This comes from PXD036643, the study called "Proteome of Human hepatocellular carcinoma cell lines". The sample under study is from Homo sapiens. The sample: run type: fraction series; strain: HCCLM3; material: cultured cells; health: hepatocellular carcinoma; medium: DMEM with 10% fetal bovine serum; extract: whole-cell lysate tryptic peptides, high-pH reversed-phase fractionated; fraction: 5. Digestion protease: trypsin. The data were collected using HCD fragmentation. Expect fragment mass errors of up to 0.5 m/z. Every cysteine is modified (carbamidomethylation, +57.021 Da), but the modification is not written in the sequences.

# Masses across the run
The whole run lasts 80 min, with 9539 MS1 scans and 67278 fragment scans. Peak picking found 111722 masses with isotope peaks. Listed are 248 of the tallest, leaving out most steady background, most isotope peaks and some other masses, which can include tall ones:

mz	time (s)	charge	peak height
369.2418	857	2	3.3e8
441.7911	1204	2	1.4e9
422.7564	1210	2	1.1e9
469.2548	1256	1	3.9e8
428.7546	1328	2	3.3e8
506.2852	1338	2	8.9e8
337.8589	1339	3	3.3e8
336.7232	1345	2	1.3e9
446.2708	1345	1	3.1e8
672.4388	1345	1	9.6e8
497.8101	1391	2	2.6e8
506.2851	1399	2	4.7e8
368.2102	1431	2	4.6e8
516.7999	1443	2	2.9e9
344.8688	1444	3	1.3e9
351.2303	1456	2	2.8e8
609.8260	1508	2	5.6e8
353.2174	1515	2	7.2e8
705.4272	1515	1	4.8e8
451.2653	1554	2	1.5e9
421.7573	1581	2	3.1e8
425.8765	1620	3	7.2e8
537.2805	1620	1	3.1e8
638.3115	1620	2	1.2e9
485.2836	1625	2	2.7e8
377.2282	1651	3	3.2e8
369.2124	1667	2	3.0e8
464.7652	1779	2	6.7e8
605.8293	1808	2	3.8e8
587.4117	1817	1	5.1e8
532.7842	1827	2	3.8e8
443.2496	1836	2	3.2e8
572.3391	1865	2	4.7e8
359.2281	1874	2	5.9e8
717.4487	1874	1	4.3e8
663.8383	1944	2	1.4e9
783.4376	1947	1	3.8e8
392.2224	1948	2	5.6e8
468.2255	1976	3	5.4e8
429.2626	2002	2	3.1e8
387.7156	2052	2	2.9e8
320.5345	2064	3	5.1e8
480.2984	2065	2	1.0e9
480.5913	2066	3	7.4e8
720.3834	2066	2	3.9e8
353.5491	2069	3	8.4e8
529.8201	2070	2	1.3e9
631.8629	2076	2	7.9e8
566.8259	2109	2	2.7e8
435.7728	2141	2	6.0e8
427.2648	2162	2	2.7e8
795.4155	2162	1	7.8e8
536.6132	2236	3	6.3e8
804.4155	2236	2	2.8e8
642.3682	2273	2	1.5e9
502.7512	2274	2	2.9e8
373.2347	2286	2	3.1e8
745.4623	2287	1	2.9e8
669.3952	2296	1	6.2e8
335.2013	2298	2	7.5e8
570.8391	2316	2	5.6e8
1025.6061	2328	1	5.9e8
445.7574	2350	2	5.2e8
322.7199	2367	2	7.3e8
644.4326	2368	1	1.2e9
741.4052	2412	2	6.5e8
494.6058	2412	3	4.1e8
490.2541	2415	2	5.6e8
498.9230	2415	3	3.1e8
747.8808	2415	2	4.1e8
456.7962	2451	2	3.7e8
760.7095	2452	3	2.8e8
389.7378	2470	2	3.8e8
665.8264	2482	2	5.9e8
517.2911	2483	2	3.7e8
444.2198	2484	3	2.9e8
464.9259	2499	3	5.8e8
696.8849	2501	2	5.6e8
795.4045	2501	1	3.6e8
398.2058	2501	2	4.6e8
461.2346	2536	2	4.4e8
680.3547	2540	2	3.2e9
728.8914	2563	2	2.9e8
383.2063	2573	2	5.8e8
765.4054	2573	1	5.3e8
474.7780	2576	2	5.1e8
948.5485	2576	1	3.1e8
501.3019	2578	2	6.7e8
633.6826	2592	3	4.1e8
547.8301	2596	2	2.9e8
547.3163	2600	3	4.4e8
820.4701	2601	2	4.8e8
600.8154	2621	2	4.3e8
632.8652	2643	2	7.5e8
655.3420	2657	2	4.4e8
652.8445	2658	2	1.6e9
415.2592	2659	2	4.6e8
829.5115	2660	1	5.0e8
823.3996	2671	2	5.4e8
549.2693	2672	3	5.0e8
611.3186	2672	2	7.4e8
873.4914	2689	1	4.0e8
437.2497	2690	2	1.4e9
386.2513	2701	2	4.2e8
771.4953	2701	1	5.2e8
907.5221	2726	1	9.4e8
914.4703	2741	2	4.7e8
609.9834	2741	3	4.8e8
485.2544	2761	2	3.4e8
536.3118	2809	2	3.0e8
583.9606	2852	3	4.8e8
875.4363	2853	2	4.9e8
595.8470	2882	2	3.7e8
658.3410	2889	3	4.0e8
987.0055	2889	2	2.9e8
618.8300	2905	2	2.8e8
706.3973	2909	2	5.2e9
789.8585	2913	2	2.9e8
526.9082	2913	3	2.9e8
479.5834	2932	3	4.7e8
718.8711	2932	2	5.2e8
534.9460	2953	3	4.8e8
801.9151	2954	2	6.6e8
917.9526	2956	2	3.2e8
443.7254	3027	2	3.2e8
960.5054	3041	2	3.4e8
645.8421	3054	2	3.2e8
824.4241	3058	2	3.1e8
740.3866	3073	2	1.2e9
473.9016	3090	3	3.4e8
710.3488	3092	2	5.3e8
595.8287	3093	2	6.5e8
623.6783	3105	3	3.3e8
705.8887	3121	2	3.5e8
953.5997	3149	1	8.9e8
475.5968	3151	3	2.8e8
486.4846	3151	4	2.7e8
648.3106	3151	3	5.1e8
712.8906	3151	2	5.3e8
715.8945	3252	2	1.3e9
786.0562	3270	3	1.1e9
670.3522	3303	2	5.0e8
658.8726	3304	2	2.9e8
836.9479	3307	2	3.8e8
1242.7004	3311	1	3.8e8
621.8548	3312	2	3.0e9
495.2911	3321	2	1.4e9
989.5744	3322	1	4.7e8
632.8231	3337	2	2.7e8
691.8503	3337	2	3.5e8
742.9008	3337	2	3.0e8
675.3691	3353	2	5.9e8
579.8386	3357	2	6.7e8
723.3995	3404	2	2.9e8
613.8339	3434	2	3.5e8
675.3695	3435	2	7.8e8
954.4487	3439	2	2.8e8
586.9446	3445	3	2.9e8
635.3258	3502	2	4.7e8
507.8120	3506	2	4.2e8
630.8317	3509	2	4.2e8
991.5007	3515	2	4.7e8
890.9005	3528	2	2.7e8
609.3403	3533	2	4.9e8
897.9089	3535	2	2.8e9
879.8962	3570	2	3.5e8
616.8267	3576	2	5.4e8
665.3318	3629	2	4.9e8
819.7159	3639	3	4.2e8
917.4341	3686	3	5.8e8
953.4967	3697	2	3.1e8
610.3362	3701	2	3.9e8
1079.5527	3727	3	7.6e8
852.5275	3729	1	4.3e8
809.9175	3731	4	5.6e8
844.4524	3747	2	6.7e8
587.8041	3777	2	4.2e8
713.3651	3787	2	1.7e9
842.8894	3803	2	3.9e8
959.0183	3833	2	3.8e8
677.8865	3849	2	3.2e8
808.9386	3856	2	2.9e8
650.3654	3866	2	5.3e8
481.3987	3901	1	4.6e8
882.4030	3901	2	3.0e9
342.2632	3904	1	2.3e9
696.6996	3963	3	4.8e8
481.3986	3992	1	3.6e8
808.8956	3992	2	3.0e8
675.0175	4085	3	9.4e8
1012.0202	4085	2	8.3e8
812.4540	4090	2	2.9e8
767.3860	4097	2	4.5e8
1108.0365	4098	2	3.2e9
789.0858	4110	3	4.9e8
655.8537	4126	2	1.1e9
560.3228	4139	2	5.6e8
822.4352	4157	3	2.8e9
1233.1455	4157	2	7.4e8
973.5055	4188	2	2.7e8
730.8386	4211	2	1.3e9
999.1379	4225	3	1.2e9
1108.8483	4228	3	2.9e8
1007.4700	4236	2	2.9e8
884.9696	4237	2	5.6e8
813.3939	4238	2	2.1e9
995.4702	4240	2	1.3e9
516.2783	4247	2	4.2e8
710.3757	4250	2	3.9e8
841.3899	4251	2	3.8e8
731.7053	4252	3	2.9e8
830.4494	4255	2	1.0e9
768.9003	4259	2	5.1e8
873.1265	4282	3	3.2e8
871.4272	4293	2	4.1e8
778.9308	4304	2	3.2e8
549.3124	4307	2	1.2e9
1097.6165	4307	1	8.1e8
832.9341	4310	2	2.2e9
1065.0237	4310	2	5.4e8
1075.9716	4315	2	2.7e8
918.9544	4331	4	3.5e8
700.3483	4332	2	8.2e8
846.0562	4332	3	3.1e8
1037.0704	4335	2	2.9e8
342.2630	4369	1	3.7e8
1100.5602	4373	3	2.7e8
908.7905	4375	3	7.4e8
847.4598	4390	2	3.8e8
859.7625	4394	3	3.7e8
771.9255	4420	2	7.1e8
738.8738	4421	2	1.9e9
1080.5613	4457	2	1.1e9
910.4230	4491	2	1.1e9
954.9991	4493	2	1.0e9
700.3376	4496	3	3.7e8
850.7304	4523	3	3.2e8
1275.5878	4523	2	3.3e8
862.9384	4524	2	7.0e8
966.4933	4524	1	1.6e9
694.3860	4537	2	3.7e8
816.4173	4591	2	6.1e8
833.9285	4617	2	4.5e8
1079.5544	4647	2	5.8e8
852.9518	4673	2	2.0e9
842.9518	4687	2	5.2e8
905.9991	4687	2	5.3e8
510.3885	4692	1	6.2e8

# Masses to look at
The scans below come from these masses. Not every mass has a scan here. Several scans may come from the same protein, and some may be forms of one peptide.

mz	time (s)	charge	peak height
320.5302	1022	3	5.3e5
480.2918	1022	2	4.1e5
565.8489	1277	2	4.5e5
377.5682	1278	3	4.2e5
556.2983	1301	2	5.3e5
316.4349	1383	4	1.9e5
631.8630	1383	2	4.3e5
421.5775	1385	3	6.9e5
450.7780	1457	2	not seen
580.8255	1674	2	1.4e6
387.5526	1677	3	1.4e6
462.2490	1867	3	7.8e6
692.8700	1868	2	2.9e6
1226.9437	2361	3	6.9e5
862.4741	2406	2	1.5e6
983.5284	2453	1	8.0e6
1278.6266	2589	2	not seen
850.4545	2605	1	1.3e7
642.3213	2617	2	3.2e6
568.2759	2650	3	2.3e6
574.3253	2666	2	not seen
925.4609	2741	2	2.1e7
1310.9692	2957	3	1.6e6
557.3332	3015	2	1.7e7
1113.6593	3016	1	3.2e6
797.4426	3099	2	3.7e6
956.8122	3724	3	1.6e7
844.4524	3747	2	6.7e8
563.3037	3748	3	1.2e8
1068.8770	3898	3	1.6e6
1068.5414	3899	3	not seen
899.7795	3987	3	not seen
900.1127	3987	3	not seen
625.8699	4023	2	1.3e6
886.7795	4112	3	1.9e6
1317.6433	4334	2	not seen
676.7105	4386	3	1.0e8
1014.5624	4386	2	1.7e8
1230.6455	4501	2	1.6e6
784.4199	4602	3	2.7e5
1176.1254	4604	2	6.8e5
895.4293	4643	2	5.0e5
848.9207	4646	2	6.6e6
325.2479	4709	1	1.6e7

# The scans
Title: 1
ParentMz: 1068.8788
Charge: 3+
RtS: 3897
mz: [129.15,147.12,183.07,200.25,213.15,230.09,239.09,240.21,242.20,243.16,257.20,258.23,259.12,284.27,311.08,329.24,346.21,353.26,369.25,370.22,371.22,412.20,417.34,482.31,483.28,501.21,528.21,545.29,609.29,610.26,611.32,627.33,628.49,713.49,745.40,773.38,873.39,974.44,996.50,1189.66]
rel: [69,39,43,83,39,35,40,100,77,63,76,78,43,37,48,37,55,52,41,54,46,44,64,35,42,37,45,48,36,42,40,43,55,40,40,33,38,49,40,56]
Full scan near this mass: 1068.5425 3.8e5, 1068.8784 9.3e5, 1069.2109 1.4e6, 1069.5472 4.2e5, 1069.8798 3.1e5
Match: QQLQEKEEFISTLQAQLSQTQAEQAAQK via the M+1 peak
ID confidence: 85%
From: a variant or close relative of Golgin subfamily B member 1 (GOLGB1, Q14789)
Explained peaks: 257.20 [b2 or y2-H2O], 129.15 [y1-H2O], 417.34 [y4], 1189.66 [y11], 346.21 [y3], 370.22 [b3], 974.44 [y9], 545.29 [y5], 627.33 [b5], 745.40 [y7], 239.09 [b2-H2O], 996.50 [b8-NH3], 147.12 [y1], 873.39 [y8], 609.29 [b5-H2O]

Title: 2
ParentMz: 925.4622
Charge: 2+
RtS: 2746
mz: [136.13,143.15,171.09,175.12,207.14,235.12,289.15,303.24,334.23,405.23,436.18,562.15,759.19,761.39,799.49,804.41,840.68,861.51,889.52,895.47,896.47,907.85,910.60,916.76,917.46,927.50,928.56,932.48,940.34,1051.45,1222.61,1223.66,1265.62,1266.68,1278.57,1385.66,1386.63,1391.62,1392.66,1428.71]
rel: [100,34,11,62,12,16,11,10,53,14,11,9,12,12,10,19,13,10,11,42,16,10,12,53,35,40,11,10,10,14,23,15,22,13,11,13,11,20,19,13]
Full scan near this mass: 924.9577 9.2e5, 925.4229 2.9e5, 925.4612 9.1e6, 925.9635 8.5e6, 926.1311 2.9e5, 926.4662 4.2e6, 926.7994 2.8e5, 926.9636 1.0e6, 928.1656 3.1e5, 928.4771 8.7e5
Match: GIYAYGFEKPSAIQQR plus a sodium ion in place of a proton (+21.982 Da), site not determined
ID confidence: 90%
From: Eukaryotic initiation factor 4A-I (EIF4A1, P60842) (or a close relative)
Explained peaks: 136.13 [immonium Y], 175.12 [y1], 334.23 [b3], 916.76 [precursor-H2O(2+)], 927.50 [y8], 143.15 [a2], 1265.62 [y11-NH3], 1051.45 [b9], 405.23 [b4], 1266.68 [y11-NH3 M+1], 840.68 [y14(2+)], 1428.71 [y12-NH3], 759.19 [y13(2+)], 910.60 [y8-NH3], 171.09 [b2], 928.56 [y8 M+1], 799.49 [y7], 303.24 [y2]

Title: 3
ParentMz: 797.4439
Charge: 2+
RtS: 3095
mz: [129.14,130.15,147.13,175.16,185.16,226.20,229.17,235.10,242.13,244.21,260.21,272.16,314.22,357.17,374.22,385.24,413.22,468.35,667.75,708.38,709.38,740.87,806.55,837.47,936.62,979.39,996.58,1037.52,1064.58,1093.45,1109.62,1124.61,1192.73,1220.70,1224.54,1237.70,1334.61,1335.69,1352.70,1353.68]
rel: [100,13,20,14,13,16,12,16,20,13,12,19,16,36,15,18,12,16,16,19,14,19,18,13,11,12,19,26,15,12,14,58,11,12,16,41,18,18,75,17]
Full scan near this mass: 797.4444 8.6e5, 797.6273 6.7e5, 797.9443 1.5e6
Match: IKDLSTVEALQNLK with a sodium ion in place of a proton (+21.982 Da) (unlocalised)
ID confidence: 90%
From: Acidic leucine-rich nuclear phosphoprotein 32 family member E (ANP32E, Q9BTT0)
Explained peaks: 129.14 [y1-H2O], 1352.70 [y12], 1124.61 [y10], 1237.70 [y11], 357.17 [b3], 1037.52 [y9], 147.13 [y1], 242.13 [b2], 740.87 [y13(2+)], 1334.61 [b12], 1353.68 [y12 M+1], 374.22 [y3], 1064.58 [a10], 837.47 [y7], 979.39 [b9], 260.21 [y2], 1220.70 [b11], 936.62 [y8]

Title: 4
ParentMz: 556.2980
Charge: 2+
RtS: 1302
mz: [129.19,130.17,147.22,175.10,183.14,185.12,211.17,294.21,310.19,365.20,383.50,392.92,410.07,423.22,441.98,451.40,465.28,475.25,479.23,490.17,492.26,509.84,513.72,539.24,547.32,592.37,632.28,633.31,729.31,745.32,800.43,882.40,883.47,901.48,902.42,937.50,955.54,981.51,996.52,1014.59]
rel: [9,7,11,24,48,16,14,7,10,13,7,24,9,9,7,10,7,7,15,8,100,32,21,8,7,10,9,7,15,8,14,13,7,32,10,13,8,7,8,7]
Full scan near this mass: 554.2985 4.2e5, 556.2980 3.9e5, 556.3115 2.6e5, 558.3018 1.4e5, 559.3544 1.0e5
Match: PITAHLCTAK
ID confidence: 99%
From: Nuclear prelamin A recognition factor (NARF, Q9UHQ1)
Explained peaks: 492.26 [a5], 183.14 [a2], 901.48 [y8], 729.31 [y6], 479.23 [y4], 800.43 [y7], 211.17 [b2], 365.20 [b4-H2O], 937.50 [a9], 147.22 [y1], 451.40 [y8(2+)], 902.42 [y8 M+1], 592.37 [y5], 129.19 [y1-H2O], 996.52 [y9-H2O], 294.21 [b3-H2O], 547.32 [precursor-H2O(2+)], 1014.59 [y9]

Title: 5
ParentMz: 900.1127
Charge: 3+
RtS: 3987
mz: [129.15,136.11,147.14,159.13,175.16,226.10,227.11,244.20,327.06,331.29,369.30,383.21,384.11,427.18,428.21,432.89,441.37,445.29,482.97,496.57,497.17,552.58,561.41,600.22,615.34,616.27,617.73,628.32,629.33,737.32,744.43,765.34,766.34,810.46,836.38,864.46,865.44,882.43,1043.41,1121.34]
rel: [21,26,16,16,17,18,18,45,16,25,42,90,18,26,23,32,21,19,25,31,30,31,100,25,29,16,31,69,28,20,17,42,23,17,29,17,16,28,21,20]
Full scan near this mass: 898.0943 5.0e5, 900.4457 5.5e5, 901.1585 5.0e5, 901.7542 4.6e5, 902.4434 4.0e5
Match: RPESSAHVQELYQEWLEGINSPK via the M+1 peak
ID confidence: 99%
From: Nuclear prelamin A recognition factor (NARF, Q9UHQ1)
Explained peaks: 561.41 [b10(2+)], 383.21 [b3], 628.32 [b6], 244.20 [y2], 765.34 [b7], 432.89 [b8(2+)], 617.73 [b11(2+)], 496.57 [b9(2+)], 552.58 [b14(3+)], 615.34 [y6], 629.33 [b6 M+1], 427.18 [y4-H2O], 136.11 [immonium Y], 331.29 [y3], 766.34 [b7 M+1], 129.15 [a1 or y1-H2O], 445.29 [y4], 227.11 [y2-NH3], 226.10 [a2 or y2-H2O], 384.11 [b3 M+1], 864.46 [b8], 744.43 [y7], 159.13 [immonium W], 147.14 [y1]

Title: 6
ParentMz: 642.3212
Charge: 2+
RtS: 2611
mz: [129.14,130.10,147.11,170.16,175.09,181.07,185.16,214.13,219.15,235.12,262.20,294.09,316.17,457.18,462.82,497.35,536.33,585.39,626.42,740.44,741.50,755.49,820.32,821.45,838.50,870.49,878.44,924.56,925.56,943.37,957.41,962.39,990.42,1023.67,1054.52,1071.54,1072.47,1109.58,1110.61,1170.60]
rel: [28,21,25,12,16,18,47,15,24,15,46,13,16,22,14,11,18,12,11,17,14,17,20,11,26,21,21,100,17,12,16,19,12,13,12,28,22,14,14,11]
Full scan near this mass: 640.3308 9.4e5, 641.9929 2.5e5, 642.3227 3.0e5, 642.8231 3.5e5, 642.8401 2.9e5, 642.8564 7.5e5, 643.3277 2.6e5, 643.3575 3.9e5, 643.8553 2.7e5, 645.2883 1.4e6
Match: LVNHFVEEFK with a sodium ion in place of a proton (+21.982 Da); the site is not settled
ID confidence: 90%
From: Heat shock 70 kDa protein 1A (HSPA1A, P0DMV8)
Explained peaks: 185.16 [a2], 1071.54 [y8], 129.14 [y1-H2O], 147.11 [y1], 1072.47 [y8 M+1], 820.32 [y6], 536.33 [y8(2+)], 957.41 [y7], 294.09 [y2], 990.42 [b8], 1054.52 [y8-NH3], 1170.60 [y9]

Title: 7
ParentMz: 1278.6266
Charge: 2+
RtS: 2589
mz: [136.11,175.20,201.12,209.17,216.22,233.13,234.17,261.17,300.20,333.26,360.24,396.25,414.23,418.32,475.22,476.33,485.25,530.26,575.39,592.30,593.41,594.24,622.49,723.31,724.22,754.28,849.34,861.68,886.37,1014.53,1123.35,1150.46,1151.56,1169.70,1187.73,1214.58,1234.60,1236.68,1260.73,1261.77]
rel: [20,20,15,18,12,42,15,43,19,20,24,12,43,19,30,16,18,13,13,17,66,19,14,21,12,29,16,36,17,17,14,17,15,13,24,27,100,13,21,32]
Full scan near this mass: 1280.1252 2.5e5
Match: LYHAHTYQHLQDVDIEPYVSK
ID confidence: 99%
From: C-Jun-amino-terminal kinase-interacting protein 4 (SPAG9, O60271)
Explained peaks: 593.41 [y5], 414.23 [b3], 861.68 [b14(2+)], 723.31 [b6], 333.26 [y3], 136.11 [immonium Y], 594.24 [y5 M+1], 485.25 [b4], 1014.53 [b8], 886.37 [b7], 1151.56 [b9], 234.17 [y2], 622.49 [b5], 575.39 [y5-H2O], 1236.68 [a10], 216.22 [y2-H2O], 396.25 [b3-H2O], 724.22 [b6 M+1]

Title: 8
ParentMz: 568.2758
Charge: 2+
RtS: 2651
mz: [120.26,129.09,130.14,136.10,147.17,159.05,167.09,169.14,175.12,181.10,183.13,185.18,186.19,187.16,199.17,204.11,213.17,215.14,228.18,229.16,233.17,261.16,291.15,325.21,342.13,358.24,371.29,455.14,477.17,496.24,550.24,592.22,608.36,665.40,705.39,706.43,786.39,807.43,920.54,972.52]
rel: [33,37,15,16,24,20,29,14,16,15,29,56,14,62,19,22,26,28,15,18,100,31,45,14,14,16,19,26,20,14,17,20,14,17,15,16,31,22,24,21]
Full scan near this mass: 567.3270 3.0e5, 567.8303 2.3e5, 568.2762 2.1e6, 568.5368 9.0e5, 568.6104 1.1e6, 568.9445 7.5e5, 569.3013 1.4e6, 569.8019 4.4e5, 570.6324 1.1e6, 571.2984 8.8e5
Match: unknown

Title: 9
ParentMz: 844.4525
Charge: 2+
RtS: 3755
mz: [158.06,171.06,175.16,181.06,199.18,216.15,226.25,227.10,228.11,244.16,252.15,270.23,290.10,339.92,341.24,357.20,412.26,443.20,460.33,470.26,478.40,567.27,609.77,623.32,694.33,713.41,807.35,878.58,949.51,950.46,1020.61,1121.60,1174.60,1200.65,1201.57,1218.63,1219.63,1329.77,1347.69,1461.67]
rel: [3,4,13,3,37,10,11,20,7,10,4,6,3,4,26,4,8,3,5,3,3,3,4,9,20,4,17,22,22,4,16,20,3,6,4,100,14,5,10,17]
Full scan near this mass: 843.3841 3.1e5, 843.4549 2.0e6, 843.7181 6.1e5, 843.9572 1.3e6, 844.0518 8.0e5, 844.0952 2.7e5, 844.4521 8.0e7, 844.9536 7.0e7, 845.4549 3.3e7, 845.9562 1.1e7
Match: IINEPTAAAIAYGLDR
ID confidence: 99%
From: Heat shock 70 kDa protein 1A (HSPA1A, P0DMV8) (or a close relative)
Explained peaks: 1218.63 [y12], 199.18 [a2], 341.24 [b3], 949.51 [y9], 878.58 [y8], 694.33 [y6], 1121.60 [y11], 227.10 [b2], 1461.67 [y14], 807.35 [y7], 1020.61 [y10], 1219.63 [y12 M+1], 175.16 [y1], 1347.69 [y13], 623.32 [y5], 1329.77 [y13-H2O], 460.33 [y4], 950.46 [y9 M+1], 609.77 [y12(2+)], 470.26 [b4], 158.06 [y1-NH3], 567.27 [b5], 290.10 [y2], 443.20 [y4-NH3]

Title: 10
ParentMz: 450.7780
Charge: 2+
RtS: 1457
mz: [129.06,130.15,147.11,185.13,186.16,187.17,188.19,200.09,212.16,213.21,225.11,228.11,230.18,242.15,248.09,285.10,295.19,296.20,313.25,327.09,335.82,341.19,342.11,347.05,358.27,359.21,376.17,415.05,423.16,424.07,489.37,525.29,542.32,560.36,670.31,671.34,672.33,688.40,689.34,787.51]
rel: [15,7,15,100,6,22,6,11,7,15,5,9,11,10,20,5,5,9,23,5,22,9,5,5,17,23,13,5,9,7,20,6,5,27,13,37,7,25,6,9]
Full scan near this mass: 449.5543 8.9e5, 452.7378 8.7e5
Match: LVQALQTK
ID confidence: 99%
From: Fatty acid synthase (FASN, P49327)
Explained peaks: 185.13 [a2], 671.34 [y6-NH3], 560.36 [y5], 688.40 [y6], 359.21 [y3-NH3], 313.25 [a3], 335.82 [y6-H2O(2+)], 489.37 [y4], 248.09 [y2], 358.27 [y3-H2O], 213.21 [b2], 129.06 [y1-H2O], 147.11 [y1], 376.17 [y3], 230.18 [y2-H2O], 787.51 [y7], 341.19 [b3], 672.33 [y6-NH3 M+1], 689.34 [y6 M+1], 525.29 [b5], 542.32 [y5-H2O]

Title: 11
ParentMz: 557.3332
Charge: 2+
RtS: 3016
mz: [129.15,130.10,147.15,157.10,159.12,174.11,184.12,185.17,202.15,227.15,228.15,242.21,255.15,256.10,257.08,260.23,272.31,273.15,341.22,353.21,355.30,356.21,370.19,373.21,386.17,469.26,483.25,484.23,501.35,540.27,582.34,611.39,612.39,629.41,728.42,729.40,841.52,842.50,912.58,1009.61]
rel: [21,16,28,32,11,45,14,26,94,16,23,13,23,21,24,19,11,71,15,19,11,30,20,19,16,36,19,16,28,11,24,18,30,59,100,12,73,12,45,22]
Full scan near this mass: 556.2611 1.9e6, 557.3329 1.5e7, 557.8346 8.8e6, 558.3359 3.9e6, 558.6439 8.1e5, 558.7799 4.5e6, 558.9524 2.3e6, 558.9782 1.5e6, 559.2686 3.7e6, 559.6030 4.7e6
Match: NSALVQQLIK
ID confidence: 99%
From: Serine/threonine-protein phosphatase 6 regulatory subunit 3 (PPP6R3, Q5H9R7)
Explained peaks: 728.42 [y6], 202.15 [b2], 841.52 [y7], 273.15 [b3], 629.41 [y5], 912.58 [y8], 174.11 [a2], 612.39 [y5-NH3], 147.15 [y1], 501.35 [y4], 185.17 [b2-NH3], 255.15 [b3-H2O], 129.15 [y1-H2O], 260.23 [y2], 373.21 [y3], 483.25 [y4-H2O], 611.39 [y5-H2O], 386.17 [b4], 184.12 [b2-H2O], 242.21 [y2-H2O], 842.50 [y7 M+1], 729.40 [y6 M+1], 355.30 [y3-H2O]

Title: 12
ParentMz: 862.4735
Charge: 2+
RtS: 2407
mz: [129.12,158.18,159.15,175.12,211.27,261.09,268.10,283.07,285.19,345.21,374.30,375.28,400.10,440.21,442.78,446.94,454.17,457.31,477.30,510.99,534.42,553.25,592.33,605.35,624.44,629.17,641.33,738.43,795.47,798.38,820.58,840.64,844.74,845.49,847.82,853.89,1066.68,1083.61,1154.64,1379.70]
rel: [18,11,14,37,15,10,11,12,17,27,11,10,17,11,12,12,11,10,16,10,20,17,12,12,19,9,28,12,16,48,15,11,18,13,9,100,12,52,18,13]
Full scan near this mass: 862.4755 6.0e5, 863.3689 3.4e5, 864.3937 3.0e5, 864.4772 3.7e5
Match: RVNSLAPGPISGTEGLR
ID confidence: 99%
From: Peroxisomal 2,4-dienoyl-CoA reductase [(3E)-enoyl-CoA-producing] (DECR2, Q9NUI1)
Explained peaks: 853.89 [precursor-H2O(2+)], 1083.61 [y11], 175.12 [y1], 641.33 [b6], 345.21 [y3], 624.44 [b6-NH3], 1154.64 [y12], 129.12 [a1], 553.25 [b5-NH3], 795.47 [b8], 1379.70 [b14], 446.94 [b9(2+)], 738.43 [b7], 158.18 [y1-NH3], 440.21 [b4-NH3], 457.31 [b4]

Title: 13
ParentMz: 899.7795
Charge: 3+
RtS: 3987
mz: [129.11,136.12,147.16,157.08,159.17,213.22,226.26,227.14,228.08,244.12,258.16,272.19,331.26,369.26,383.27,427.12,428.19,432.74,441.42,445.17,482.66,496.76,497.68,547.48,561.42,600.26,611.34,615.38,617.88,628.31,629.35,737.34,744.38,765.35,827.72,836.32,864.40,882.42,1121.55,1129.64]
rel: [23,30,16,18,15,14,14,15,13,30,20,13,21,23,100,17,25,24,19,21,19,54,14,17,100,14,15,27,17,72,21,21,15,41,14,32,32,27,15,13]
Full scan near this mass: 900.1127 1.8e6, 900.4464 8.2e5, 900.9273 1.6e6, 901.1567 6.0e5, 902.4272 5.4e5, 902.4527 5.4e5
Match: RPESSAHVQELYQEWLEGINSPK
ID confidence: 99%
From: Nuclear prelamin A recognition factor (NARF, Q9UHQ1)
Explained peaks: 383.27 [b3 or b7(2+)], 561.42 [b10(2+)], 628.31 [b6], 496.76 [b9(2+)], 765.35 [b7], 864.40 [b8], 244.12 [y2], 136.12 [immonium Y], 615.38 [y6], 428.19 [y4-NH3], 432.74 [b8(2+)], 129.11 [a1 or y1-H2O], 331.26 [y3], 445.17 [y4], 629.35 [b6 M+1], 617.88 [b11(2+)], 147.16 [y1], 159.17 [immonium W], 227.14 [y2-NH3], 744.38 [y7], 611.34 [b6-NH3], 1121.55 [b10], 827.72 [b14(2+)], 600.26 [a6]

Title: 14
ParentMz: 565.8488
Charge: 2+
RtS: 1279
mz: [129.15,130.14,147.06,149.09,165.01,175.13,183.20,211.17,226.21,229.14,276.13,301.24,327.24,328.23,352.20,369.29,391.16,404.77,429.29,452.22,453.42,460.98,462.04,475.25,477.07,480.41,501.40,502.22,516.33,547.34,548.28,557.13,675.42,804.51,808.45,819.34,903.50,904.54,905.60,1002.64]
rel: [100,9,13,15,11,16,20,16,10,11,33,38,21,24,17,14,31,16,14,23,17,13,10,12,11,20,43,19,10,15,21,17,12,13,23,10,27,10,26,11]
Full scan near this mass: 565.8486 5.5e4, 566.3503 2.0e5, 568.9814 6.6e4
Match: KVVEVFKPGK
ID confidence: 99%
From: S-adenosylmethionine decarboxylase proenzyme (AMD1, P17707)
Explained peaks: 129.15 [y1-H2O], 301.24 [y3], 903.50 [y8], 452.22 [y8(2+)], 327.24 [b3], 557.13 [precursor-H2O(2+)], 211.17 [b2-NH3], 429.29 [y4], 804.51 [y7], 147.06 [y1], 675.42 [y6], 1002.64 [y9], 904.54 [y8 M+1]

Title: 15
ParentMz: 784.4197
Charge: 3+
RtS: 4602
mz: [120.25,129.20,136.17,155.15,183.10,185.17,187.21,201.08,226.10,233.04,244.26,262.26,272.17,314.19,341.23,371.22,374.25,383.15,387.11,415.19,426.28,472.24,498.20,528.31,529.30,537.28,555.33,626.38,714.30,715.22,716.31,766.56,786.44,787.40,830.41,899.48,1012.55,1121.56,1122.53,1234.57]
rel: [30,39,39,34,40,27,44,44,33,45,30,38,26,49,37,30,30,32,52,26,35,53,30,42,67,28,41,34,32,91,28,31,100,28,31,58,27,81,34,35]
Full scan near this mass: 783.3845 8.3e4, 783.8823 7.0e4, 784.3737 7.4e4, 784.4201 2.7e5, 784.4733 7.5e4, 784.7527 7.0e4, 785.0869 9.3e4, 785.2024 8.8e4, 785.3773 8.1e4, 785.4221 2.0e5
Match: EALIQALGEPGPYLLAGEGPLDK
ID confidence: 99%
From: Hepatocyte nuclear factor 1-alpha (HNF1A, P20823)
Explained peaks: 786.44 [y8], 529.30 [y5], 899.48 [y9], 472.24 [y4], 314.19 [b3], 201.08 [b2], 555.33 [b5], 183.10 [b2-H2O], 129.20 [y1-H2O], 136.17 [immonium Y], 262.26 [y2], 626.38 [b6], 714.30 [y14(2+)], 244.26 [y2-H2O], 787.40 [y8 M+1], 537.28 [b5-H2O], 1012.55 [y10]

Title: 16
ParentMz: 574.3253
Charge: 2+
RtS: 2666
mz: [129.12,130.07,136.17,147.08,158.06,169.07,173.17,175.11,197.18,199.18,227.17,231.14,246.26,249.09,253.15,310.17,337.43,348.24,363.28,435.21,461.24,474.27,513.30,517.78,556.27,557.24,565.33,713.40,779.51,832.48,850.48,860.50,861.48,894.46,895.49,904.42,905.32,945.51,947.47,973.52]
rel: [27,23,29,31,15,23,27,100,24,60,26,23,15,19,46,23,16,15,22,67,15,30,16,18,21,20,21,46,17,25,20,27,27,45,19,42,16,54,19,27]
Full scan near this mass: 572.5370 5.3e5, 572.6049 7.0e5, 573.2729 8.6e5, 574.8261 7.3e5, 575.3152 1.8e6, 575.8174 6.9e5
Match: ISSVFASPALR
ID confidence: 55%
Could also be: LLADDMKTLK 10%; ISSFVASPALR 5%
From: Ubiquitin-associated and SH3 domain-containing protein A (UBASH3A, P57075), if the peptide is right
Explained peaks (best match): 175.11 [y1], 474.27 [y9(2+)], 860.50 [y8 or b9], 173.17 [a2], 973.52 [b10], 832.48 [a9], 565.33 [precursor-H2O(2+)], 947.47 [y9], 517.78 [y10(2+)], 158.06 [y1-NH3]

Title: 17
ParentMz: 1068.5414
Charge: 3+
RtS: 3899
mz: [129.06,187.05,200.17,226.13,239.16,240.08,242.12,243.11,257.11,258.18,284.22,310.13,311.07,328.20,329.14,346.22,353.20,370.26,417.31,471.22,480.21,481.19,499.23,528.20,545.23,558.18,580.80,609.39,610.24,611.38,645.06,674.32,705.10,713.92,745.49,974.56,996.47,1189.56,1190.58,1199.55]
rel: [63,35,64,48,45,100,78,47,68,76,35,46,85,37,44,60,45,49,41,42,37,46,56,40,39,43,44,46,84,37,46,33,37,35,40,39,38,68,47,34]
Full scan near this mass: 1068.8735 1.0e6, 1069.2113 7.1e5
Match: QQLQEKEEFISTLQAQLSQTQAEQAAQK
ID confidence: 90%
From: a variant or close relative of Golgin subfamily B member 1 (GOLGB1, Q14789)
Explained peaks: 1189.56 [y11], 257.11 [b2], 129.06 [y1-H2O or b2(2+)], 346.22 [y3], 370.26 [b3], 1190.58 [y11 M+1], 580.80 [b9(2+)], 417.31 [y4], 745.49 [y7], 545.23 [y5], 974.56 [y9], 328.20 [y3-H2O], 674.32 [y6]

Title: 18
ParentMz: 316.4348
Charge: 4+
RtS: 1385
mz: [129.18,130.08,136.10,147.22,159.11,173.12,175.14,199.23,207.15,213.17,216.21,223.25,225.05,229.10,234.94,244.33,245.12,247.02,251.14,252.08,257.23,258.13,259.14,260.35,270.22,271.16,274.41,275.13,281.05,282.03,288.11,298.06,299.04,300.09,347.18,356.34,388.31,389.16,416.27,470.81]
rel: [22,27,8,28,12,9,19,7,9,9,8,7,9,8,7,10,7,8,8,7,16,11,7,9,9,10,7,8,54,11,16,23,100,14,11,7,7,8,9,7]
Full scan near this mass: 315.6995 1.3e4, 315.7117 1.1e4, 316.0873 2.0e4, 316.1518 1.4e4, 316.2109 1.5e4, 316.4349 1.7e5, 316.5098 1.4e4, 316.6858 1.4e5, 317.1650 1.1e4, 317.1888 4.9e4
Match: VTSQLHHLSIK
ID confidence: 99%
From: Liprin-beta-2 (PPFIBP2, Q8ND30)
Explained peaks: 299.04 [y5(2+)], 147.22 [y1], 129.18 [y1-H2O], 288.11 [b3], 347.18 [y3], 416.27 [b4], 270.22 [b3-H2O], 260.35 [y2 or a3], 173.12 [a2]

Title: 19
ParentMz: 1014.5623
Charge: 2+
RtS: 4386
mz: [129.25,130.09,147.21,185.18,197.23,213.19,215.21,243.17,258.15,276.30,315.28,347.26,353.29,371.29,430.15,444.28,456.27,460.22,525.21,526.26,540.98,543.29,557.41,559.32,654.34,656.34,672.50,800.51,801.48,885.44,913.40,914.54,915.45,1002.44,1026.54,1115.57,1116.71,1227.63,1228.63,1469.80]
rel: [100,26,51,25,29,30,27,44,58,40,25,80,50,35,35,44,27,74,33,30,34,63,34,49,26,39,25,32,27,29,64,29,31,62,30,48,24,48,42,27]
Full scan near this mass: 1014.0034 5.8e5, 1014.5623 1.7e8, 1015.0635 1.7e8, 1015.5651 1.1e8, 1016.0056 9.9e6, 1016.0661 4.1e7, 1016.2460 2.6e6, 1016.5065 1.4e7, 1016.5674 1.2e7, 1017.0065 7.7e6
Match: KLELSDNIISGGLEVLAEK
ID confidence: 99%
From: Acidic leucine-rich nuclear phosphoprotein 32 family member E (ANP32E, Q9BTT0)
Explained peaks: 347.26 [y3], 460.22 [y4], 913.40 [b8], 543.29 [a5], 1002.44 [y10], 147.21 [y1], 353.29 [b3-H2O], 559.32 [y5], 1227.63 [b12], 1115.57 [y11], 276.30 [y2], 371.29 [b3], 557.41 [b10(2+)], 800.51 [b7], 915.45 [y9], 1026.54 [b9], 914.54 [b8 M+1], 885.44 [a8], 1469.80 [b14], 456.27 [a4], 1116.71 [y11 M+1]

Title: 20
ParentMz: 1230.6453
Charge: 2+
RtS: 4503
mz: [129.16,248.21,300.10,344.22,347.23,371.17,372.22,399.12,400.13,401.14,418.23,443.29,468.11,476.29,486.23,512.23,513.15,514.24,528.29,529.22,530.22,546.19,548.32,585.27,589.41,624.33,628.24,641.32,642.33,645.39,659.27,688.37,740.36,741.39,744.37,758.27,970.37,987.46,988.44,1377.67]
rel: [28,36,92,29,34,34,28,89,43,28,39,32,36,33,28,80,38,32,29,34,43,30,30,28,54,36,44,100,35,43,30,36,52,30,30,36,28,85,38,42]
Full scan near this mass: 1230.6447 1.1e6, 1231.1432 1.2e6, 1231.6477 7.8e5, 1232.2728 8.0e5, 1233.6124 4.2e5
Match: LN(deam)SNTQVVLLSATMPSDVLEVTK
ID confidence: 60%
Could also be: LNSNTQ(deam)VVLLSATMPSDVLEVTK 25%; LNSN(deam)TQVVLLSATMPSDVLEVTK 15%
Same sequence; the site is what is uncertain.
From: Eukaryotic initiation factor 4A-I (EIF4A1, P60842)
Explained peaks (best match): 641.32 [b6-H2O], 987.46 [y9], 589.41 [y5], 740.36 [b7-H2O], 1377.67 [y13], 988.44 [y9 M+1], 248.21 [y2], 688.37 [y6], 758.27 [b7], 642.33 [b6-H2O M+1], 347.23 [y3], 476.29 [y4], 741.39 [b7-H2O M+1], 659.27 [b6], 129.16 [y1-H2O], 970.37 [b9]

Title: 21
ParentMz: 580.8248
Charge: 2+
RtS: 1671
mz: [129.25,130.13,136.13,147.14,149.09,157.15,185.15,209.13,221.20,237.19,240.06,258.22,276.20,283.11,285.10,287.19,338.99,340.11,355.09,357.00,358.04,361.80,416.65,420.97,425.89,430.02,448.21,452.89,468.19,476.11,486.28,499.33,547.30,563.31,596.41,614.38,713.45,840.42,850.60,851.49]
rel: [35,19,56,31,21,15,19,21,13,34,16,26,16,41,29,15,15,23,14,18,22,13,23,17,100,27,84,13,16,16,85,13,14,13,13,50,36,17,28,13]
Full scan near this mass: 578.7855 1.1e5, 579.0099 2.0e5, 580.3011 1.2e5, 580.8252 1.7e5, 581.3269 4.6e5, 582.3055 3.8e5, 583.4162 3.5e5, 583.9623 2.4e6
Match: YFHVKPLEK
ID confidence: 99%
From: Pre-mRNA-processing factor 39 (PRPF39, Q86UA1)
Explained peaks: 425.89 [y7(2+)], 486.28 [y4], 448.21 [b3], 614.38 [y5], 283.11 [a2], 713.45 [y6], 147.14 [y1], 850.60 [y7], 258.22 [y2-H2O], 276.20 [y2], 547.30 [b4], 596.41 [y5-H2O], 851.49 [y7 M+1]

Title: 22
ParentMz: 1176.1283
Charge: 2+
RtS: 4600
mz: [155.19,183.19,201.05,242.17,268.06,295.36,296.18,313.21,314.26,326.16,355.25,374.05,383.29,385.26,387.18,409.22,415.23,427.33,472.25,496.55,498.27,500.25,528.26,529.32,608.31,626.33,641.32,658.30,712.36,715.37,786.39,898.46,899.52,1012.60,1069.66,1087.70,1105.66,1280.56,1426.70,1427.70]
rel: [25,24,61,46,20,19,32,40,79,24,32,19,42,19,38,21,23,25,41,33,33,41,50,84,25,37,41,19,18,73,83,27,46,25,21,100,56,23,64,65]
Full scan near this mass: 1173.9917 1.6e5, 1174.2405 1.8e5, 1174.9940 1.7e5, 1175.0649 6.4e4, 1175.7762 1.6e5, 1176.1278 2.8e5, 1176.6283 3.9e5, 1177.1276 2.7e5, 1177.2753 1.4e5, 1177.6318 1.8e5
Same neutral mass as scan 15, in a different charge state and at about the same time. The peaks in common include that scan's b2, b3, b6, y4, y5, y8, y9 and y10.
Match: EALIQALGEPGPYLLAGEGPLDK
ID confidence: 99%
From: Hepatocyte nuclear factor 1-alpha (HNF1A, P20823)
Explained peaks: 529.32 [y5], 786.39 [y8], 314.26 [b3], 715.37 [y7], 1427.70 [y14 M+1], 1426.70 [y14], 201.05 [b2], 899.52 [y9], 472.25 [y4], 641.32 [y6-NH3], 626.33 [b6], 296.18 [b3-H2O], 608.31 [b6-H2O], 427.33 [b4], 1012.60 [y10], 183.19 [b2-H2O], 409.22 [b4-H2O], 658.30 [y6]

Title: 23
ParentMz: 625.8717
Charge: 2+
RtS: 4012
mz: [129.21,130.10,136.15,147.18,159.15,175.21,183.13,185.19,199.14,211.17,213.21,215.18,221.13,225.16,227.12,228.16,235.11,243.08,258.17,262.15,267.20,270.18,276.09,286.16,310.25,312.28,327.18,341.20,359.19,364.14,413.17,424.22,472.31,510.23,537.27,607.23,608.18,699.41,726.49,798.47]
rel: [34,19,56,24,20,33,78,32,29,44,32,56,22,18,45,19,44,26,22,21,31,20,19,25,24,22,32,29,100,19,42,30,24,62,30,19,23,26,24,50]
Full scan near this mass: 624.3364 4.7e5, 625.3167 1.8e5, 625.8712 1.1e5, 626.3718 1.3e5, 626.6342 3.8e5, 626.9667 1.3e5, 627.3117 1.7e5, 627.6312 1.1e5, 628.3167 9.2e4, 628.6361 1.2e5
Match: not identified

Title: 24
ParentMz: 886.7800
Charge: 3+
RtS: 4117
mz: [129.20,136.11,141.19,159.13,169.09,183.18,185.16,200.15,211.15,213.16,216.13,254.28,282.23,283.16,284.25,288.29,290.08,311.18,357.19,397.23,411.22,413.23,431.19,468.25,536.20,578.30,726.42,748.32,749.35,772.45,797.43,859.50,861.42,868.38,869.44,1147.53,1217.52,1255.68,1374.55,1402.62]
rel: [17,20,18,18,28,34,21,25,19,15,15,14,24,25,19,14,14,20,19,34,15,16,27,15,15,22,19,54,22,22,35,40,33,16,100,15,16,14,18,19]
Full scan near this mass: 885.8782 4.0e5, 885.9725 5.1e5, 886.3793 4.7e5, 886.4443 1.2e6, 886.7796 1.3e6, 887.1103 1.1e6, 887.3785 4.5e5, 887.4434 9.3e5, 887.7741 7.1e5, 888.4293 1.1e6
Match: DYTRPDLPSGDGQPALDPAIAAAFAK via the M+1 peak
ID confidence: 90%
Explained peaks: 748.32 [b6], 859.50 [y9], 183.18 [y3(2+)], 861.42 [b7], 431.19 [b7(2+)], 200.15 [y2-H2O], 749.35 [b6 M+1], 578.30 [y6], 136.11 [immonium Y], 1402.62 [b13], 1217.52 [b11], 1147.53 [b23(2+)], 536.20 [b4], 1255.68 [y13], 254.28 [y5(2+)]

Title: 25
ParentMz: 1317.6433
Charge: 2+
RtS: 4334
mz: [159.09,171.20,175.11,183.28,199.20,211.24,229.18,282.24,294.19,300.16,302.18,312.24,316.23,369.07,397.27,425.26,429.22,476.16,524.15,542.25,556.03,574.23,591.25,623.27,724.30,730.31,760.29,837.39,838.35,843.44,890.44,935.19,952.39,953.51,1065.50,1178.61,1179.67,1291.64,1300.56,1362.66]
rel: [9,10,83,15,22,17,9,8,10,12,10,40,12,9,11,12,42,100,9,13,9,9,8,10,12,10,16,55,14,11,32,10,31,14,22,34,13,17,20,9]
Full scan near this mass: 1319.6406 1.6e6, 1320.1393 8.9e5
Match: TPIIGSCGTQEQALLIDLTSNSCR
ID confidence: 99%
From: Golgin subfamily B member 1 (GOLGB1, Q14789)
Explained peaks: 175.11 [y1], 837.39 [y7], 312.24 [b3], 1178.61 [y10], 952.39 [y8], 199.20 [b2], 1065.50 [y9], 1291.64 [y11], 838.35 [y7 M+1], 1179.67 [y10 M+1], 425.26 [b4], 724.30 [y6], 397.27 [a4], 623.27 [y5], 171.20 [a2], 294.19 [b3-H2O], 1362.66 [y12]

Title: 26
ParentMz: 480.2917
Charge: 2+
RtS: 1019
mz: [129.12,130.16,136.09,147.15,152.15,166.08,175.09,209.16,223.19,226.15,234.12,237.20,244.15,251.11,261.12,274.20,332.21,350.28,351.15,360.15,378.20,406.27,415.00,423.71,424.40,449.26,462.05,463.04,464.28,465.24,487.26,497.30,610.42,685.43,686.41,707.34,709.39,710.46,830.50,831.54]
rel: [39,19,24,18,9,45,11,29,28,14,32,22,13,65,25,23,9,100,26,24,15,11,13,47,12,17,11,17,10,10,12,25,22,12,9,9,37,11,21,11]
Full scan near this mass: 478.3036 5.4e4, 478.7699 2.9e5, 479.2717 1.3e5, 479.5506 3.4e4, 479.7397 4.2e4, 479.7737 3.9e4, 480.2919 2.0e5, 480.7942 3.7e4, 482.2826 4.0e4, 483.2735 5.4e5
Match: IHVLHVNK
ID confidence: 99%
From: Liprin-beta-2 (PPFIBP2, Q8ND30)
Explained peaks: 350.28 [b3], 251.11 [b2], 423.71 [y7(2+)], 129.12 [y1-H2O], 709.39 [y6], 223.19 [a2], 351.15 [b3 M+1], 497.30 [y4], 261.12 [y2], 360.15 [y3], 610.42 [y5], 147.15 [y1], 710.46 [y6 M+1], 332.21 [b3-H2O]

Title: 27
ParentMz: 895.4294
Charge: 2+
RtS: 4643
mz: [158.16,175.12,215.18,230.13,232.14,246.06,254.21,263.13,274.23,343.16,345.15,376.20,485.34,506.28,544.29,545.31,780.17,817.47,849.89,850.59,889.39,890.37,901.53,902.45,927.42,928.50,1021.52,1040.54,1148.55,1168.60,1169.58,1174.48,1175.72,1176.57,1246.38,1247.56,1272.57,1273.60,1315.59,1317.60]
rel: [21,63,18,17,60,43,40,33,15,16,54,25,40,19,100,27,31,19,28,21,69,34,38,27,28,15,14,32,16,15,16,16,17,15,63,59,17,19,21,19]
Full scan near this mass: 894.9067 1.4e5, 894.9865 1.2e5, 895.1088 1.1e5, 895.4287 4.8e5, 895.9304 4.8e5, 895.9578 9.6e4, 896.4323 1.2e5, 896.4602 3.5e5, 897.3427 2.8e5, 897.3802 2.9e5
Match: ACLIFFDEIDAIGGAR + a sodium ion in place of a proton (+21.982 Da) (site open)
ID confidence: 40%
From: 26S proteasome regulatory subunit 7 (PSMC2, P35998), if the peptide is right
Explained peaks: 544.29 [y6], 889.39 [b7], 175.12 [y1], 232.14 [b2], 345.15 [b3], 246.06 [y2], 901.53 [y9], 890.37 [b7 M+1], 780.17 [y14(2+)], 902.45 [y9 M+1], 545.31 [y6 M+1], 1315.59 [y12-NH3], 158.16 [y1-NH3], 1317.60 [b11], 343.16 [y4-NH3], 1168.60 [y11-NH3], 1021.52 [y10-NH3]

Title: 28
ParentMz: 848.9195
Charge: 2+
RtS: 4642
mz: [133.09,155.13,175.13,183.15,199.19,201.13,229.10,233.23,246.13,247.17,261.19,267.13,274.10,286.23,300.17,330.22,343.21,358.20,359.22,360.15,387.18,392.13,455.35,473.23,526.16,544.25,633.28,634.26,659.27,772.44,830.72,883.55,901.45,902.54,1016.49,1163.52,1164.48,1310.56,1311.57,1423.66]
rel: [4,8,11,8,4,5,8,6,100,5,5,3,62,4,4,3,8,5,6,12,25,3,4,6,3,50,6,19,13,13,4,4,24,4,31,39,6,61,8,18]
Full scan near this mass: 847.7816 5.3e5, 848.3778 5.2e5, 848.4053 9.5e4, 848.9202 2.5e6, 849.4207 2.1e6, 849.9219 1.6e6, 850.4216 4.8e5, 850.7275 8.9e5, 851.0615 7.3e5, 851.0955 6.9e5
Match: CLIFFDEIDAIGGAR
ID confidence: 99%
From: 26S proteasome regulatory subunit 7 (PSMC2, P35998)
Explained peaks: 246.13 [y2 or a2], 274.10 [b2], 1310.56 [y12], 544.25 [y6], 1163.52 [y11], 1016.49 [y10], 387.18 [b3], 901.45 [y9], 1423.66 [y13], 659.27 [y7], 772.44 [y8], 360.15 [y4], 175.13 [y1], 229.10 [y2-NH3], 1311.57 [y12 M+1], 343.21 [y4-NH3], 359.22 [a3], 1164.48 [y11 M+1], 473.23 [y5], 455.35 [y5-H2O], 286.23 [y3-NH3], 133.09 [a1], 883.55 [y9-H2O], 902.54 [y9 M+1], 330.22 [y7(2+)]

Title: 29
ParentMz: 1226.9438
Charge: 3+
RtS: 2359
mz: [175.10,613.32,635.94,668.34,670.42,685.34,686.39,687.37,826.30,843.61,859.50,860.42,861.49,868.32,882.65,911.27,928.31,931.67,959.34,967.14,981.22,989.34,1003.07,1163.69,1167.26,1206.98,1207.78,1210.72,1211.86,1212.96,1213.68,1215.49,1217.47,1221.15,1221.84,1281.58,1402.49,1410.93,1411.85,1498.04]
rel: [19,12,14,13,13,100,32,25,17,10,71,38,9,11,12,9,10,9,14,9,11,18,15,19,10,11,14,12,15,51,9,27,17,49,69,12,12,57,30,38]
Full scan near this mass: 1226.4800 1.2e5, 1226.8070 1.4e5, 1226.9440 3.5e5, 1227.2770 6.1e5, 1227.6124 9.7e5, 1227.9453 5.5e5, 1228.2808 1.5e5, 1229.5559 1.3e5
Match: RNVLSDSRPAMAPGSSHLGAPASTTTAADATPSGSLAR
ID confidence: 60%
From: Coronin-1B (CORO1B, Q9BR76), if the peptide is right
Explained peaks: 685.34 [b6], 859.50 [y9], 1410.93 [b29(2+)], 1221.15 [precursor-H2O(3+)], 1498.04 [y32(2+)], 860.42 [y9 M+1], 686.39 [b6 M+1], 687.37 [y7], 175.10 [y1], 1003.07 [b20(2+)], 668.34 [b6-NH3], 670.42 [y7-NH3], 1281.58 [b12-NH3], 882.65 [b17(2+)]

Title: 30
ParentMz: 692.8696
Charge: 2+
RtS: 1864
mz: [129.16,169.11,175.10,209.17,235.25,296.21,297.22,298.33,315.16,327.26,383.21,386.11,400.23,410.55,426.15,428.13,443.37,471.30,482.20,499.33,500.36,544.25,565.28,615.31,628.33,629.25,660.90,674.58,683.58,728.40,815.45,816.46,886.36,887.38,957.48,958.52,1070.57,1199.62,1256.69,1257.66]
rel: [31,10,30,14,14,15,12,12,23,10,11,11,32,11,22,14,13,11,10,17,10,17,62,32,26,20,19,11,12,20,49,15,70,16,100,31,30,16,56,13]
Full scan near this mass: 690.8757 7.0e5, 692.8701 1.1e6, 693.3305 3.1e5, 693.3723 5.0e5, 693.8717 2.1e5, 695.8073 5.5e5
Match: KGEIAASIATHMR
ID confidence: 90%
From: Protein SCO1 homolog, mitochondrial (SCO1, O75880)
Explained peaks: 957.48 [y9], 886.36 [y8], 1256.69 [y12], 815.45 [y7], 615.31 [y5], 400.23 [a4], 958.52 [y9 M+1], 175.10 [y1], 1070.57 [y10], 315.16 [b3], 426.15 [y3-NH3], 728.40 [y6], 544.25 [y4], 499.33 [b5], 1199.62 [y11], 887.38 [y8 M+1], 816.46 [y7 M+1], 428.13 [b4], 1257.66 [y12 M+1], 471.30 [a5], 482.20 [b5-NH3], 169.11 [b2-NH3]

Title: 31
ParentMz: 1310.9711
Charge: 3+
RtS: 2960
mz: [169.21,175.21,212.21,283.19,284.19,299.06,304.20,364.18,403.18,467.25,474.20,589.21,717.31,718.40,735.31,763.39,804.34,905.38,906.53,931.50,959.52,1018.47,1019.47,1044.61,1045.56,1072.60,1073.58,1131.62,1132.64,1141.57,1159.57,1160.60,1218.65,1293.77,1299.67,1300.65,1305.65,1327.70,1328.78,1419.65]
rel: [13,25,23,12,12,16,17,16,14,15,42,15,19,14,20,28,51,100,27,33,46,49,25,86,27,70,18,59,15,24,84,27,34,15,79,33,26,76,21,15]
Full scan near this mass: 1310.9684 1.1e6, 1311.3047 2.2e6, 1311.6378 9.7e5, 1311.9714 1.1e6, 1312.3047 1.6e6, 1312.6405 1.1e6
Match: RPSFSSTPVISPAPNSTPANSNTNSNSSLITSQDAVER
ID confidence: 99%
From: Protein strawberry notch homolog 1 (SBNO1, A3KN83)
Explained peaks: 905.38 [y8], 1044.61 [a10], 1159.57 [b11], 1299.67 [a13], 1327.70 [b13], 1072.60 [b10], 1131.62 [y10], 804.34 [y7], 1018.47 [y9], 959.52 [b9], 474.20 [y4], 1218.65 [y11], 931.50 [a9], 763.39 [b7], 1160.60 [b11 M+1], 906.53 [y8 M+1], 1305.65 [y12], 1019.47 [y9 M+1], 175.21 [y1], 1141.57 [b11-H2O], 1328.78 [b13 M+1], 735.31 [a7], 717.31 [y6], 1073.58 [b10 M+1], 304.20 [y2], 1293.77 [y25-H2O(2+)], 589.21 [y5], 1132.64 [y10 M+1], 1419.65 [y13], 403.18 [y3]

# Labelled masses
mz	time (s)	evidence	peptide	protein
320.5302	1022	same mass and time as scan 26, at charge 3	IHVLHVNK	PPFIBP2
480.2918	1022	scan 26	IHVLHVNK	PPFIBP2
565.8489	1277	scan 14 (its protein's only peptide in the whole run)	KVVEVFKPGK	AMD1 (rests on one peptide)
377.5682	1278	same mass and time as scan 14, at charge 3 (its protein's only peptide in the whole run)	KVVEVFKPGK	AMD1 (rests on one peptide)
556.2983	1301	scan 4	PITAHLCTAK	NARF
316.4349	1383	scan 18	VTSQLHHLSIK	PPFIBP2
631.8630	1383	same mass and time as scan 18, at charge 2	VTSQLHHLSIK	PPFIBP2
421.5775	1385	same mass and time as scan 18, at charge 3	VTSQLHHLSIK	PPFIBP2
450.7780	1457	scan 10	LVQALQTK	FASN
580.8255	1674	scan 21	YFHVKPLEK	PRPF39
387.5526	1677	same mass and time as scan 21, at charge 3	YFHVKPLEK	PRPF39
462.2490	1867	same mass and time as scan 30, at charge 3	KGEIAASIATHMR	SCO1
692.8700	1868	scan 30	KGEIAASIATHMR	SCO1
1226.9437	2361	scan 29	RNVLSDSRPAMAPGSSHLGAPASTTTAADATPSGSLAR (uncertain)	CORO1B, if the peptide is right
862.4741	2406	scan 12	RVNSLAPGPISGTEGLR	DECR2
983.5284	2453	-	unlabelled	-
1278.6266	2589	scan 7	LYHAHTYQHLQDVDIEPYVSK	SPAG9
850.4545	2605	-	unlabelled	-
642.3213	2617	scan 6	LVNHFVEEFK with a sodium ion in place of a proton (+21.982 Da); the site is not settled	HSPA1A
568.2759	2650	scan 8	unlabelled	-
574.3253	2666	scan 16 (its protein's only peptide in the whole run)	ISSVFASPALR (uncertain)	UBASH3A, if the peptide is right (rests on one peptide)
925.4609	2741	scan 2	GIYAYGFEKPSAIQQR with a sodium ion in place of a proton (+21.982 Da); the site is not settled	EIF4A1 (or a close relative)
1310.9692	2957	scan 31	RPSFSSTPVISPAPNSTPANSNTNSNSSLITSQDAVER	SBNO1
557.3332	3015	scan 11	NSALVQQLIK	PPP6R3
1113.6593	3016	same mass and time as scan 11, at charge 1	NSALVQQLIK	PPP6R3
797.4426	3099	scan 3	IKDLSTVEALQNLK with a sodium ion in place of a proton (+21.982 Da) (unlocalised)	ANP32E
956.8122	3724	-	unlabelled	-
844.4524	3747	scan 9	IINEPTAAAIAYGLDR	HSPA1A (or a close relative)
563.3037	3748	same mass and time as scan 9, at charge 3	IINEPTAAAIAYGLDR	HSPA1A (or a close relative)
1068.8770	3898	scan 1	QQLQEKEEFISTLQAQLSQTQAEQAAQK via the M+1 peak	a variant or close relative of GOLGB1
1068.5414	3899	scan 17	QQLQEKEEFISTLQAQLSQTQAEQAAQK	a variant or close relative of GOLGB1
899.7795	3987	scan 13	RPESSAHVQELYQEWLEGINSPK	NARF
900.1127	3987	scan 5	RPESSAHVQELYQEWLEGINSPK via the M+1 peak	NARF
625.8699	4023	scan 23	unlabelled	-
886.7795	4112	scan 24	DYTRPDLPSGDGQPALDPAIAAAFAK via the M+1 peak	-
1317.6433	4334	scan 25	TPIIGSCGTQEQALLIDLTSNSCR	GOLGB1
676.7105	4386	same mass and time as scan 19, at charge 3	KLELSDNIISGGLEVLAEK	ANP32E
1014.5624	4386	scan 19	KLELSDNIISGGLEVLAEK	ANP32E
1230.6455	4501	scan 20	LN(deam)SNTQVVLLSATMPSDVLEVTK (site uncertain)	EIF4A1
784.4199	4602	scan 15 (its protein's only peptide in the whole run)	EALIQALGEPGPYLLAGEGPLDK	HNF1A (rests on one peptide)
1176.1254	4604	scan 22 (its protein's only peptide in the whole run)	EALIQALGEPGPYLLAGEGPLDK	HNF1A (rests on one peptide)
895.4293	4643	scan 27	ACLIFFDEIDAIGGAR with a sodium ion in place of a proton (+21.982 Da); the site is not settled (only a guess)	PSMC2, if the peptide is right
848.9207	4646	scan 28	CLIFFDEIDAIGGAR	PSMC2
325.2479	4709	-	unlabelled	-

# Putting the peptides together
- Scans 1, 17 and 25: 2 peptides of Golgin subfamily B member 1 (GOLGB1, Q14789) or of its close relatives.
- Scans 2 and 20: 2 peptides of Eukaryotic initiation factor 4A-I (EIF4A1, P60842). These scans cover residues 46-61 and 203-225 of its 406 residues. 1 of the peptides could also come from a close relative.
- Scans 3 and 19: 2 peptides of Acidic leucine-rich nuclear phosphoprotein 32 family member E (ANP32E, Q9BTT0). These scans cover residues 68-86 and 100-113 of its 268 residues.
- Scans 4, 5 and 13: 2 peptides of Nuclear prelamin A recognition factor (NARF, Q9UHQ1). These scans cover residues 186-195 and 411-433 of its 456 residues.
- Scans 6 and 9: 2 peptides of Heat shock 70 kDa protein 1A (HSPA1A, P0DMV8). These scans cover residues 172-187 and 237-246 of its 641 residues. 1 of the peptides could also come from a close relative.
- Scans 18 and 26: 2 peptides of Liprin-beta-2 (PPFIBP2, Q8ND30). These scans cover residues 674-684 and 687-694 of its 876 residues.